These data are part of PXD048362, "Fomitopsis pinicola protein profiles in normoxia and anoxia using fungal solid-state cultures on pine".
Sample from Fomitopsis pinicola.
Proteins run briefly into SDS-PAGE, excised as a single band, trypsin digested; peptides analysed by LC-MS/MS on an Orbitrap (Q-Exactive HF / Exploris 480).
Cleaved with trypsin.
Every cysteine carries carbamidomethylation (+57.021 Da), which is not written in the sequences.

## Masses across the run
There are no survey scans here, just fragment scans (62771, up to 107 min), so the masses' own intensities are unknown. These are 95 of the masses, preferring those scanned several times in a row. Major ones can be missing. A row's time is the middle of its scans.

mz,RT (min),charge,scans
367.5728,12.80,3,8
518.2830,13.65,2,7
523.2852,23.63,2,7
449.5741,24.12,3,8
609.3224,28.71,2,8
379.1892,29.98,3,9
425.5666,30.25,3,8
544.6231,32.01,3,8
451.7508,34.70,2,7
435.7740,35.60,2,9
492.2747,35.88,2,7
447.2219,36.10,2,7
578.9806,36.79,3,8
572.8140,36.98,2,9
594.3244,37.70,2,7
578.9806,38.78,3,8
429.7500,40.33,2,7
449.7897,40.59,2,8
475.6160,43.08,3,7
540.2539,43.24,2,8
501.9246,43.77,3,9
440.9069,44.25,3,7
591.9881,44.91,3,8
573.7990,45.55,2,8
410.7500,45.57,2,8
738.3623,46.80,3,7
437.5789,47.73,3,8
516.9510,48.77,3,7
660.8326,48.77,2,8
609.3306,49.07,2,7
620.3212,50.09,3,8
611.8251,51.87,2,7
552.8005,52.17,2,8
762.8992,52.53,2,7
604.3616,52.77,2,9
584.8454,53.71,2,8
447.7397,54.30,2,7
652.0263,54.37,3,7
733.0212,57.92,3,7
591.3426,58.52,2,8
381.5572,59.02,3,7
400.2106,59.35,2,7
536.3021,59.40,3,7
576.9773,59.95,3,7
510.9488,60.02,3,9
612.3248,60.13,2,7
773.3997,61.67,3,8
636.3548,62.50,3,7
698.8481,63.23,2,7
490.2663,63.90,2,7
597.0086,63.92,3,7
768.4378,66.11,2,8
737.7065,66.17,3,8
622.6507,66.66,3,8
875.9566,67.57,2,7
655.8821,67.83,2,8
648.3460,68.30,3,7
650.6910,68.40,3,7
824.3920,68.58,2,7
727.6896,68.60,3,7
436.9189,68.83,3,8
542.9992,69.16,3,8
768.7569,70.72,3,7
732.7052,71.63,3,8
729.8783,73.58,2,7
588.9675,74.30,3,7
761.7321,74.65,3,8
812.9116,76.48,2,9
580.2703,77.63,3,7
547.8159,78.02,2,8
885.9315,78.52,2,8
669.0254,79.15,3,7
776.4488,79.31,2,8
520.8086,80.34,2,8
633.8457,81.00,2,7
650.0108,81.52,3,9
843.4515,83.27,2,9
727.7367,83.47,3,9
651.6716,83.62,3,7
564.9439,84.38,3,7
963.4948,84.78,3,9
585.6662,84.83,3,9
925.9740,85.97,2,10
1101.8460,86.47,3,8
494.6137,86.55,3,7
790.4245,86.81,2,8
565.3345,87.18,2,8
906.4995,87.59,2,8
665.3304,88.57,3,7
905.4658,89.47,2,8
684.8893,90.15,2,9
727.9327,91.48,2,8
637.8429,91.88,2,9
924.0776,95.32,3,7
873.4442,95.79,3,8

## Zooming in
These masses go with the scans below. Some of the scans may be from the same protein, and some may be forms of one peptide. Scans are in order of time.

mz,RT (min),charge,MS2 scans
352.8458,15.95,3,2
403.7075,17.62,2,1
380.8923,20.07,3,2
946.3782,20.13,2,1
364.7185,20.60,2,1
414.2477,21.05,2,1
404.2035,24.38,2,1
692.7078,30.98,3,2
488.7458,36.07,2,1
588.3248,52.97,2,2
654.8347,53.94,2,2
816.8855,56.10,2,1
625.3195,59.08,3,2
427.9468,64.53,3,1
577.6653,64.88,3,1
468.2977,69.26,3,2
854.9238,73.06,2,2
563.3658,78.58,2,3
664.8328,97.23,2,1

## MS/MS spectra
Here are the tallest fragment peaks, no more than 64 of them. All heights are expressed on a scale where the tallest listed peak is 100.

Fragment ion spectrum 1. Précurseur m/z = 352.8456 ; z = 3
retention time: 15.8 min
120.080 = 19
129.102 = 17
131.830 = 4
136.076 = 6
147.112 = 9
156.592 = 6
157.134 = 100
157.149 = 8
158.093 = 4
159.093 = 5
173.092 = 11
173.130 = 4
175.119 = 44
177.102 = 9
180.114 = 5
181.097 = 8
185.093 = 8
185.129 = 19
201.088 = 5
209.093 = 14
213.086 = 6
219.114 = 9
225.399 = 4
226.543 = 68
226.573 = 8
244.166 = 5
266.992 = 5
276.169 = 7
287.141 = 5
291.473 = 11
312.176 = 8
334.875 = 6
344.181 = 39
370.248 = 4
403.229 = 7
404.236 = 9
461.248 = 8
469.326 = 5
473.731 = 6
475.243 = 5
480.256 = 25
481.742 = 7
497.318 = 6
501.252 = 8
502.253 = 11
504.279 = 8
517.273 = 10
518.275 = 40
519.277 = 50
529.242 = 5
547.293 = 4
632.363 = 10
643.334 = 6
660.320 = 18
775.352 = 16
Peak labels: y1 +R 175.119 | y2 +H 312.176 | y2²⁺ 156.592 | y3 +Y 475.243 | y5 +NA 660.320 | y6 +D 775.352 | y7³⁺ +P 291.473 | b2 +AI 185.129 | y1-NH3 158.093 | y4-NH3 529.242 | a2 157.134 | imm. Y 136.076
Sequence: AIPDNAYHR [0.99]
From: NAD-binding protein (FOMPIDRAFT_156769, S8FB58, Fomitopsis schrenkii)

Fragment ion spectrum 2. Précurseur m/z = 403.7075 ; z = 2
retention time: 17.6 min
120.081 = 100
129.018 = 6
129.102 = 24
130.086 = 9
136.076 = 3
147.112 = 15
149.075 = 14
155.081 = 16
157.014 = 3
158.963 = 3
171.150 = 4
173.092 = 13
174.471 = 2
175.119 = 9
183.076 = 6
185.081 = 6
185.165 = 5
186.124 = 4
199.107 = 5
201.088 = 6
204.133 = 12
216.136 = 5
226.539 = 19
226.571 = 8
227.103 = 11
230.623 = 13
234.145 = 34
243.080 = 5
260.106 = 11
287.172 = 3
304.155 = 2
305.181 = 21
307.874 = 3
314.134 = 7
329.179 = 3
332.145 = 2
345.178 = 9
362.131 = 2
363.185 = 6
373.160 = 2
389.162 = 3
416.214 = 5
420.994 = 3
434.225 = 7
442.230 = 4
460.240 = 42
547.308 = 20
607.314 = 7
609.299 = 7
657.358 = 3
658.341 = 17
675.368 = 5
Peak labels: y1 +K 147.112 | y2 +G 204.133 | y3 +T 305.181 | y4 +E 434.225 | y5 +L 547.308 | y6 +Q 675.368 | b2 +MQ 260.106 | y1-H2O 129.102 | y1-NH3 130.086 | y2-H2O 186.124 | y3-H2O 287.172 | y4-H2O 416.214 | y6-H2O 657.358 | y6-NH3 658.341 | y6-H2O²⁺ 329.179 | b2-NH3 243.080
Sequence: MQLETGK [0.99]
From: Mitochondrial carrier (FOMPIDRAFT_1030957, S8E284, Fomitopsis schrenkii)

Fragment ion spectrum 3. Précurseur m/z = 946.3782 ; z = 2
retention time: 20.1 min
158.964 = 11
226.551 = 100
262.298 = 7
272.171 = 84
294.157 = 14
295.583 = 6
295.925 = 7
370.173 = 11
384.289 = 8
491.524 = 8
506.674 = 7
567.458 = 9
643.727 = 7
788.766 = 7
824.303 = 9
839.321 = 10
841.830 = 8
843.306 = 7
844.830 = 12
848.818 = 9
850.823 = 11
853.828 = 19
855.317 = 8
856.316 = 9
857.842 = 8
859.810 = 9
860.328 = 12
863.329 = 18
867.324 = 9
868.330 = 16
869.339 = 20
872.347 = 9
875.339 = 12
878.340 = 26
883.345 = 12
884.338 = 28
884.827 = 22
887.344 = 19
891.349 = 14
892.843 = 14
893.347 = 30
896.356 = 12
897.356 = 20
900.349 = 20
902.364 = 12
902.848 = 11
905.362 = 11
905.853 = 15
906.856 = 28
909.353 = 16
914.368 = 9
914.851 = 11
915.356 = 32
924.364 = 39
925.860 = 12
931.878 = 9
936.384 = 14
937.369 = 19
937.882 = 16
Peak labels: no assignments
Sequence: no reliable match

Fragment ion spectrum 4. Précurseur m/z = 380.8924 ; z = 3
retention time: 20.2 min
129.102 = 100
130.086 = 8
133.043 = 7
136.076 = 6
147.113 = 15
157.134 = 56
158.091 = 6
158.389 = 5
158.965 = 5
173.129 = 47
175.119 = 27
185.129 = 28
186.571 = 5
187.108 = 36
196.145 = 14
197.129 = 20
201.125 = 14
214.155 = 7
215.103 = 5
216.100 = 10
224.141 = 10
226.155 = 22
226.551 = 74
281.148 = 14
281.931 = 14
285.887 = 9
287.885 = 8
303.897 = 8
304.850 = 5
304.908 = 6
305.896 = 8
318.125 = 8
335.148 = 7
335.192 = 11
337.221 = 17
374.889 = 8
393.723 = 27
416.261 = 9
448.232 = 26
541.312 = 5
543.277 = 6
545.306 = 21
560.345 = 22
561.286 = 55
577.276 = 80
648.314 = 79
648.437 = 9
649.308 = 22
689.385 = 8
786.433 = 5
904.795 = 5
Peak labels: y1 +K 147.113 | y3 +TS 335.192 | y5 +PE 561.286 | y5²⁺ 281.148 | y6 +K 689.385 | y7 +P 786.433 | y7²⁺ 393.723 | y1-H2O 129.102 | y1-NH3 130.086 | y5-H2O 543.277 | b2-H2O 224.141 | b3-H2O 337.221 | a2 214.155 | p-H2O³⁺ 374.889
Sequence: QLLPKPETSK [0.99]
From: Mitochondrial carrier (FOMPIDRAFT_1030957, S8E284, Fomitopsis schrenkii)

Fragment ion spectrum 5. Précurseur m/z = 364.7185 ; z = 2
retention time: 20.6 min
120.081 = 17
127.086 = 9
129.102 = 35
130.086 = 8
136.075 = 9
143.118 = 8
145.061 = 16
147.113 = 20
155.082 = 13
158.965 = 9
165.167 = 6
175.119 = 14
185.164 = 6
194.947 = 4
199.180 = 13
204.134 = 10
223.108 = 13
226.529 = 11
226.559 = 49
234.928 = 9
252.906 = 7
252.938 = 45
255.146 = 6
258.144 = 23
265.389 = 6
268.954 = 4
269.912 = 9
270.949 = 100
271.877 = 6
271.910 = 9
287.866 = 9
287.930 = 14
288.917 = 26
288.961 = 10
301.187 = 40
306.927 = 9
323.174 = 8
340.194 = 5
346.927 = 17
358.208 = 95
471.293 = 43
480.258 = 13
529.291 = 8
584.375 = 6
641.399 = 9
Peak labels: y1 +K 147.113 | y2 +G 204.134 | y3 +P 301.187 | y4 +G 358.208 | y5 +I 471.293 | y6 +L 584.375 | y7 +G 641.399 | b2 +SG 145.061 | b3 +L 258.144 | y1-H2O 129.102 | y1-NH3 130.086
Sequence: SGLIGPGK [0.99]
From: NAD-binding protein (FOMPIDRAFT_156769, S8FB58, Fomitopsis schrenkii)

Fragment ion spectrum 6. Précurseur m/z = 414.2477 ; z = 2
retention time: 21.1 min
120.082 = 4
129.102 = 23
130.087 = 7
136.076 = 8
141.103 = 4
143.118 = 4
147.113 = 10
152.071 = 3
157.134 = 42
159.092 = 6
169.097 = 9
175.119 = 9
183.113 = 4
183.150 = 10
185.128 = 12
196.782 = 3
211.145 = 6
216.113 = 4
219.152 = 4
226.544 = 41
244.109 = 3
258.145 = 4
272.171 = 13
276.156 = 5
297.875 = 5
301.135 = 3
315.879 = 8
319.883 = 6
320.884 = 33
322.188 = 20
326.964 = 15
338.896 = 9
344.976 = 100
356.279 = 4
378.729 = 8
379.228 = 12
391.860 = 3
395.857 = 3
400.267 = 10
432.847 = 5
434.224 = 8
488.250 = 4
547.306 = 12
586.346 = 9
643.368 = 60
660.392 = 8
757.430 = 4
Peak labels: y1 +R 175.119 | y2 +P 272.171 | y3 +K 400.267 | y4 +W 586.346 | y5 +G 643.368 | y5²⁺ 322.188 | y6²⁺ +L 378.729 | b2 +AL 185.128 | a2 157.134 | imm. W 159.092
Sequence: ALGWKPR [0.99]
From: NAD-binding protein (FOMPIDRAFT_156769, S8FB58, Fomitopsis schrenkii)

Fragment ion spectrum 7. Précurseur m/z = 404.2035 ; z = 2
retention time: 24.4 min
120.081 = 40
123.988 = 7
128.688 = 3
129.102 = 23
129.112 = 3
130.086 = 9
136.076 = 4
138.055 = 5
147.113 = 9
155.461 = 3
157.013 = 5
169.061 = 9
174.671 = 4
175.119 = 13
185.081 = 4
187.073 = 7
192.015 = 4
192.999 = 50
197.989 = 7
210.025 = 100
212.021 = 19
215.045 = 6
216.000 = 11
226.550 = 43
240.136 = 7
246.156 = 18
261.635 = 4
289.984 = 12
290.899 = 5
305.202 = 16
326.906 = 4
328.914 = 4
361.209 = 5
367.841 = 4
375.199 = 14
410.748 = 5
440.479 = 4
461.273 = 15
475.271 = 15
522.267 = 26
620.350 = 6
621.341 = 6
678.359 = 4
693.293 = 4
Peak labels: y1 +R 175.119 | y2 +A 246.156 | y3 +E 375.199 | y4 +F 522.267 | y4²⁺ 261.635 | y5 +V 621.341 | y6 +G 678.359 | b2 +EG 187.073 | b2-H2O 169.061 | imm. F 120.081 | imm. R 129.112
Sequence: EGVFEAR [0.99]
From: Uncharacterized protein (FOMPIDRAFT_1044501, S8EPI0, Fomitopsis schrenkii)

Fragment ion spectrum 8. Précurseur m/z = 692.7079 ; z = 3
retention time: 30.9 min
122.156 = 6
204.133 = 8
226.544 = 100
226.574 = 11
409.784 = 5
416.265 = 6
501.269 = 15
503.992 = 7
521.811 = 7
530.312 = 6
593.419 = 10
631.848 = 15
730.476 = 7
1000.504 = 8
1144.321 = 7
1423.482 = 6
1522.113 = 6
Peak labels: y2 +GK 204.133 | y5 +PAE 501.269 | y10 1000.504 | b5 593.419 | b6 +H 730.476 | b7²⁺ +T 416.265 | b12²⁺ 631.848
Sequence: RPILIHTSGTGEIAEPAEGK [0.90]
From: NAD-binding protein (FOMPIDRAFT_156769, S8FB58, Fomitopsis schrenkii)

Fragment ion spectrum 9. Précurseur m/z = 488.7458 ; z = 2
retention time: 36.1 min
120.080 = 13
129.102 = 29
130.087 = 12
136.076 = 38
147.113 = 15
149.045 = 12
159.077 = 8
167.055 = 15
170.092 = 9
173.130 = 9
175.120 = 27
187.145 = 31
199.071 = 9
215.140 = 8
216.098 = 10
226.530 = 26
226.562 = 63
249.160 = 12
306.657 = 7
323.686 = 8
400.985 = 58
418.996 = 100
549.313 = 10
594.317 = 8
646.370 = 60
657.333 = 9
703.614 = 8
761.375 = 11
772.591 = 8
Peak labels: y1 +R 175.120 | y5 549.313 | y6 +P 646.370 | y6²⁺ 323.686 | b3 +GGT 216.098 | imm. F 120.080
Sequence: GGTDPGLGFR [0.80]; else something unlisted [0.20]
From: Uncharacterized protein (FOMPIDRAFT_1044501, S8EPI0, Fomitopsis schrenkii), if the peptide is right

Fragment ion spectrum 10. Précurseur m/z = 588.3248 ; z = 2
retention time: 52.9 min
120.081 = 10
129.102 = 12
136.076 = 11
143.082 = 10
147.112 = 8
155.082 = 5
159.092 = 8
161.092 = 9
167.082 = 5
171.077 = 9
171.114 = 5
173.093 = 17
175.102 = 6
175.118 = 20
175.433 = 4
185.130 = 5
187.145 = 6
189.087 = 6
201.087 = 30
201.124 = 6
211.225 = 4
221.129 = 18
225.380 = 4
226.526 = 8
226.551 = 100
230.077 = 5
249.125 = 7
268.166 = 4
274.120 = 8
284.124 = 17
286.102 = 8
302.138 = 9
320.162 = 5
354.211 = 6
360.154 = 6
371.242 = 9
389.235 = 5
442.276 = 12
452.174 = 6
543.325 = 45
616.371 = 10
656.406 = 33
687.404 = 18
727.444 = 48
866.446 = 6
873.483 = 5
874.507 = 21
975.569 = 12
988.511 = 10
Peak labels: y1 +R 175.118 | y3 +PV 371.242 | y4 +A 442.276 | y5 +T 543.325 | y6 +I 656.406 | y7 +A 727.444 | y8 +F 874.507 | y9 +T 975.569 | b2 +AE 201.087 | b3 +T 302.138 | y3-NH3 354.211 | b3-H2O 284.124 | a2 173.093 | int AI 185.130 | int TF-CO 221.129 | int TF 249.125 | int APV 268.166 | int TFA 320.162 | imm. F 120.081
Sequence: AETFAITAPVR [0.99]
From: NAD-binding protein (FOMPIDRAFT_156769, S8FB58, Fomitopsis schrenkii)

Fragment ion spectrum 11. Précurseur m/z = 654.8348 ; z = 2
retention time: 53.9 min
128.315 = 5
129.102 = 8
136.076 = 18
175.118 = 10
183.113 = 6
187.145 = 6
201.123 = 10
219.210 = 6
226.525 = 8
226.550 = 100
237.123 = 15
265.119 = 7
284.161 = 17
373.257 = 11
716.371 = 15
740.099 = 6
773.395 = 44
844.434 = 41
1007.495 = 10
Peak labels: y1 +R 175.118 | y3 +VV 373.257 | y6 +PMD 716.371 | y7 +G 773.395 | y8 +A 844.434 | y9 +Y 1007.495 | b2 +LS 201.123 | b2-H2O 183.113 | b3-H2O 284.161 | int TY-CO 237.123 | int TY 265.119 | imm. Y 136.076
Sequence: LSTYAGPMDVVR [0.99]
From: Mitochondrial carrier (FOMPIDRAFT_1030957, S8E284, Fomitopsis schrenkii)

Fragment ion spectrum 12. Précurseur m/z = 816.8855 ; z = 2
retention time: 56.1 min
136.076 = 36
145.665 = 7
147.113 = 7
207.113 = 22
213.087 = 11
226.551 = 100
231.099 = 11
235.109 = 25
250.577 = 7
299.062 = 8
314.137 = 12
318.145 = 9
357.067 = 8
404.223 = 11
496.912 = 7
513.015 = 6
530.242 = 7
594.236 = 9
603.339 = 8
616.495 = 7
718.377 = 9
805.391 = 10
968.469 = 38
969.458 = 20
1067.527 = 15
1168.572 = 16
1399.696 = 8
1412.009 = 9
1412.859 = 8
Peak labels: y1 +K 147.113 | y5 603.339 | y7 +SD 805.391 | y8 +Y 968.469 | y9 +V 1067.527 | y10 +T 1168.572 | b2 +YA 235.109 | b3-H2O 318.145 | a2 207.113 | int TE-H2O 213.087 | int TE 231.099 | imm. Y 136.076
Sequence: YATETVYSDLDVEK [0.99]
From: NAD-binding protein (FOMPIDRAFT_156769, S8FB58, Fomitopsis schrenkii)

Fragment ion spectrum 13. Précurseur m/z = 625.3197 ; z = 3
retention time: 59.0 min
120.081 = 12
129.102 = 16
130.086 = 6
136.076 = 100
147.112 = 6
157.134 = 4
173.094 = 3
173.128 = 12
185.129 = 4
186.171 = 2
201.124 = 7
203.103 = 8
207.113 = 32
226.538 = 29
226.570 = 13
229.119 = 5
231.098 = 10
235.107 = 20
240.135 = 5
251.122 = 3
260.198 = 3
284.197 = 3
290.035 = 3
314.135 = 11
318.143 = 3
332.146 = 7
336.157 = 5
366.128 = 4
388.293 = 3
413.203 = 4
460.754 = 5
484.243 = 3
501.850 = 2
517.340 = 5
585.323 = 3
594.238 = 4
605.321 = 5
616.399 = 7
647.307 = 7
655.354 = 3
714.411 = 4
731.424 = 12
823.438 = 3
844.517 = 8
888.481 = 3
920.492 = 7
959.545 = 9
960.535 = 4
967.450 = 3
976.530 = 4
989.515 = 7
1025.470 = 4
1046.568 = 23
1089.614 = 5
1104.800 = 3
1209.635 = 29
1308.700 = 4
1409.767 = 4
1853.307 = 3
Relative to scan 12, the neutral mass is about 241.18 Da heavier. Recurring here: that scan's b2 and y1. Shifted by that mass: that scan's y5 to 844.517 (y7 here), y7 to 1046.568 (y9 here), y8 to 1209.635 (y10 here), y9 to 1308.700 (y11 here), y10 to 1409.767 (y12 here).
Peak labels: y1 +K 147.112 | y2 +L 260.198 | y3 +K 388.293 | y4 +E 517.340 | y5 +V 616.399 | y6 +D 731.424 | y7 +L 844.517 | y8 +D 959.545 | y9 +S 1046.568 | y10 +Y 1209.635 | y10²⁺ 605.321 | y11 +V 1308.700 | y12 +T 1409.767 | b2 +YA 235.107 | b3 +T 336.157 | y1-H2O 129.102 | y1-NH3 130.086 | y6-NH3 714.411 | b3-H2O 318.143 | b6-H2O 647.307 | a2 207.113 | int AT 173.094 | int TV-CO 173.128 | int TV 201.124 | int TE-CO 203.103 | int DL 229.119 | int TE 231.098 | int TET-H2O 314.135 | int TET 332.146 | int YSD 366.128 | imm. Y 136.076
Sequence: YATETVYSDLDVEKLK [0.99]
From: NAD-binding protein (FOMPIDRAFT_156769, S8FB58, Fomitopsis schrenkii)

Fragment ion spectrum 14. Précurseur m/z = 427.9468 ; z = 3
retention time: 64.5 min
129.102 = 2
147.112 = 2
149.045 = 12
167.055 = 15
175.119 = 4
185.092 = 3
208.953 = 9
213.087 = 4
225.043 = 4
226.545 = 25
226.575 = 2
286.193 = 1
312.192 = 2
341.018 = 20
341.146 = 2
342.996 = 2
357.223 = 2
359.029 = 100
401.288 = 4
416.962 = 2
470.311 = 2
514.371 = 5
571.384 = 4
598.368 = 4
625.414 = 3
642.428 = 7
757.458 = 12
Peak labels: y1 +K 147.112 | y5 571.384 | y5²⁺ 286.193 | b3 +RIS 357.223 | b4 +I 470.311 | b5 +Q 598.368 | y1-H2O 129.102
Sequence: RISIQIPTIIK [0.90]
From: NAD-binding protein (FOMPIDRAFT_156769, S8FB58, Fomitopsis schrenkii)

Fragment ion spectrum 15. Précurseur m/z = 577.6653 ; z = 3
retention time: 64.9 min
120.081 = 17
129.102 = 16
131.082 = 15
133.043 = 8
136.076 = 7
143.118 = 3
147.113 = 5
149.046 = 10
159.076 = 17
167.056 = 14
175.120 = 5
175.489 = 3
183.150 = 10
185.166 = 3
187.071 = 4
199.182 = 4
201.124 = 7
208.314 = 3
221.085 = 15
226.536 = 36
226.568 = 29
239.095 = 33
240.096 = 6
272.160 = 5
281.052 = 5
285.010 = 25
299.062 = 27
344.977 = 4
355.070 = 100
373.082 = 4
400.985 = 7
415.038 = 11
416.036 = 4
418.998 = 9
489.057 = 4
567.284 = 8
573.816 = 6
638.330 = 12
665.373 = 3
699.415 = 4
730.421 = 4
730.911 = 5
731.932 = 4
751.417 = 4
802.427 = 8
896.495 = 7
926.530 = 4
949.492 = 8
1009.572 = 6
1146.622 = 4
Peak labels: y1 +K 147.113 | y8 896.495 | y9 +L 1009.572 | y10 +H 1146.622 | y10²⁺ 573.816 | y13²⁺ +LSI 730.421 | b2 +SA 159.076 | b3 +L 272.160 | y1-H2O 129.102 | y12-NH3²⁺ 665.373 | a2 131.082
Sequence: SALLSIHLAEVEHALK [0.90]
From: Uncharacterized protein (FOMPIDRAFT_1044501, S8EPI0, Fomitopsis schrenkii)

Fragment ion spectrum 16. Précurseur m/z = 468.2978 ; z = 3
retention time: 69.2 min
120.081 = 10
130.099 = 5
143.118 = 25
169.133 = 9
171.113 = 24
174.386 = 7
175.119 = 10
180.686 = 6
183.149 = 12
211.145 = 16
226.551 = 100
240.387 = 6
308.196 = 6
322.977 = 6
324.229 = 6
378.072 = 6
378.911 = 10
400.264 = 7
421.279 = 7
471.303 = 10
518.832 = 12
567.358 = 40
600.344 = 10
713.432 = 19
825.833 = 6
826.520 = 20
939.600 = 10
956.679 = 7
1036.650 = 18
Peak labels: y1 +R 175.119 | y3 +PK 400.264 | y4 +A 471.303 | y5 +E 600.344 | y6 +L 713.432 | y7 +L 826.520 | y8 +L 939.600 | y9 +P 1036.650 | y9²⁺ 518.832 | y10²⁺ +P 567.358 | b2 +GL 171.113 | a2 143.118 | int PL-CO 183.149 | int PL 211.145 | int PPL 308.196 | int PLL 324.229 | int PPLL 421.279
Sequence: GLVPPLLLEAPKR [0.99]
From: Mitochondrial carrier (FOMPIDRAFT_1030957, S8E284, Fomitopsis schrenkii)

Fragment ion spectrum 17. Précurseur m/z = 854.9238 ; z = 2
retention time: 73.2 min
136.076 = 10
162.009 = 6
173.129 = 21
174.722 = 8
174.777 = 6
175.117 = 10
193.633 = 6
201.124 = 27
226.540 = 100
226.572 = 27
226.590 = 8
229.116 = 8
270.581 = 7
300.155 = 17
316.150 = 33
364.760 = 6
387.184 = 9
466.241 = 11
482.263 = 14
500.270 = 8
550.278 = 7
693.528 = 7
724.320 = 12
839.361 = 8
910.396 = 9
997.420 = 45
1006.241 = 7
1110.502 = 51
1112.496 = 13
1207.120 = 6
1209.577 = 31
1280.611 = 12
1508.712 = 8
Peak labels: y1 +R 175.117 | y4 +GYA 466.241 | y6 +EE 724.320 | y7 +D 839.361 | y8 +A 910.396 | y9 +S 997.420 | y10 +I 1110.502 | y11 +V 1209.577 | y12 +A 1280.611 | y14 +DL 1508.712 | b2 +SI 201.124 | b3 +D 316.150 | b5 +LA 500.270 | b5-H2O 482.263 | a2 173.129 | int ID 229.116 | int DLA 300.155 | int ISAD 387.184 | imm. Y 136.076
Sequence: SIDLAVISADEEGYAR [0.99]
From: NAD-binding protein (FOMPIDRAFT_156769, S8FB58, Fomitopsis schrenkii)

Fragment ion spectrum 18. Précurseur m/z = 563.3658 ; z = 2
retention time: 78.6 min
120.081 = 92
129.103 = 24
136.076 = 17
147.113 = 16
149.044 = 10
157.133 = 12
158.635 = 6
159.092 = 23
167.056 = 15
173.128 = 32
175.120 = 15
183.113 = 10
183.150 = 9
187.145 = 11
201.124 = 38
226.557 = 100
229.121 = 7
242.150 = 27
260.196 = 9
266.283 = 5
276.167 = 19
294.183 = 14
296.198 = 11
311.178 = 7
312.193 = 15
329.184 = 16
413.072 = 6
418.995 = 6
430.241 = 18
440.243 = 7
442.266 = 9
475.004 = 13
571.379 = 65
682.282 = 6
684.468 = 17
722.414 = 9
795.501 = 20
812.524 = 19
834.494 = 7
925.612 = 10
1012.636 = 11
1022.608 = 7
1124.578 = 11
Relative to scan 14, the neutral mass is about 156.10 Da lighter. Shared peaks include that scan's y1 and y5. Shifted by that mass: that scan's b3 to 201.124 (b2 here), b5 to 442.266 (b4 here).
Peak labels: y1 +K 147.113 | y2 +I 260.196 | y5 +PTI 571.379 | y6 +I 684.468 | y7 +Q 812.524 | y8 +I 925.612 | y9 +S 1012.636 | b2 +IS 201.124 | b4 +IQ 442.266 | y1-H2O 129.103 | y7-NH3 795.501 | b2-H2O 183.113 | b3-H2O 296.198 | a2 173.128 | int IPT-H2O 294.183 | int IPT 312.193 | int SIQ 329.184
Sequence: ISIQIPTIIK [0.99]
From: NAD-binding protein (FOMPIDRAFT_156769, S8FB58, Fomitopsis schrenkii)

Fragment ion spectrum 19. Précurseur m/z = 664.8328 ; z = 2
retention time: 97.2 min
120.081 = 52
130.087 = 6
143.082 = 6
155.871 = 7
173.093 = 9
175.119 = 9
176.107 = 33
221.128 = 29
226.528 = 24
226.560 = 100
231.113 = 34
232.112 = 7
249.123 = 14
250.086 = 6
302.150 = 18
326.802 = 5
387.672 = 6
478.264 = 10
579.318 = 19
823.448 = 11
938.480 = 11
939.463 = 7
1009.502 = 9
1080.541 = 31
Peak labels: y4 478.264 | y5 +T 579.318 | y7 +ML 823.448 | y8 +D 938.480 | y9 +A 1009.502 | y10 +A 1080.541 | b2 +FT 249.123 | y1-NH3 130.087 | b2-H2O 231.113 | b3-H2O 302.150 | a2 221.128 | int AA 143.082 | int TA 173.093 | imm. F 120.081
Sequence: FTAADMLTSLMK [0.99]
From: NAD-binding protein (FOMPIDRAFT_156769, S8FB58, Fomitopsis schrenkii)

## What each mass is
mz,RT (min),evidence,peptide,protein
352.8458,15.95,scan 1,AIPDNAYHR,NAD-binding protein (S8FB58)
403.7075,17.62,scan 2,MQLETGK,Mitochondrial carrier (S8E284)
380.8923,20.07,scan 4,QLLPKPETSK,Mitochondrial carrier (S8E284)
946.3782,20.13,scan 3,not assigned,-
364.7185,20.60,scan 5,SGLIGPGK,NAD-binding protein (S8FB58)
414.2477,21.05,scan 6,ALGWKPR,NAD-binding protein (S8FB58)
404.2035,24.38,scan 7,EGVFEAR,Uncharacterized protein (S8EPI0)
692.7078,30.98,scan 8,RPILIHTSGTGEIAEPAEGK,NAD-binding protein (S8FB58)
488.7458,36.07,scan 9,GGTDPGLGFR (uncertain),"Uncharacterized protein (S8EPI0), if the peptide is right"
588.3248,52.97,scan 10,AETFAITAPVR,NAD-binding protein (S8FB58)
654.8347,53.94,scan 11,LSTYAGPMDVVR,Mitochondrial carrier (S8E284)
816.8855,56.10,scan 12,YATETVYSDLDVEK,NAD-binding protein (S8FB58)
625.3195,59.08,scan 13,YATETVYSDLDVEKLK,NAD-binding protein (S8FB58)
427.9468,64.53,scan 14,RISIQIPTIIK,NAD-binding protein (S8FB58)
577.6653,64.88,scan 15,SALLSIHLAEVEHALK,Uncharacterized protein (S8EPI0)
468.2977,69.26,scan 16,GLVPPLLLEAPKR,Mitochondrial carrier (S8E284)
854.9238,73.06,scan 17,SIDLAVISADEEGYAR,NAD-binding protein (S8FB58)
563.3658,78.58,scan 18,ISIQIPTIIK,NAD-binding protein (S8FB58)
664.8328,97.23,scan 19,FTAADMLTSLMK,NAD-binding protein (S8FB58)

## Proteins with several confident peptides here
- Scans 1, 5, 6, 8, 10, 12, 13, 14, 17, 18 and 19: 11 peptides of NAD-binding protein (FOMPIDRAFT_156769, S8FB58, Fomitopsis schrenkii). These scans cover residues 30-40, 105-165, 190-200, 208-215 and 317-335 of its 370 residues.
- Scans 2, 4, 11 and 16: 4 peptides of Mitochondrial carrier (FOMPIDRAFT_1030957, S8E284, Fomitopsis schrenkii). These scans cover residues 39-45, 69-81, 138-149 and 187-196 of its 304 residues.
- Scans 7 and 15: 2 peptides of Uncharacterized protein (FOMPIDRAFT_1044501, S8EPI0, Fomitopsis schrenkii). These scans cover residues 224-230 and 365-380 of its 530 residues. Scan 9 may belong here too.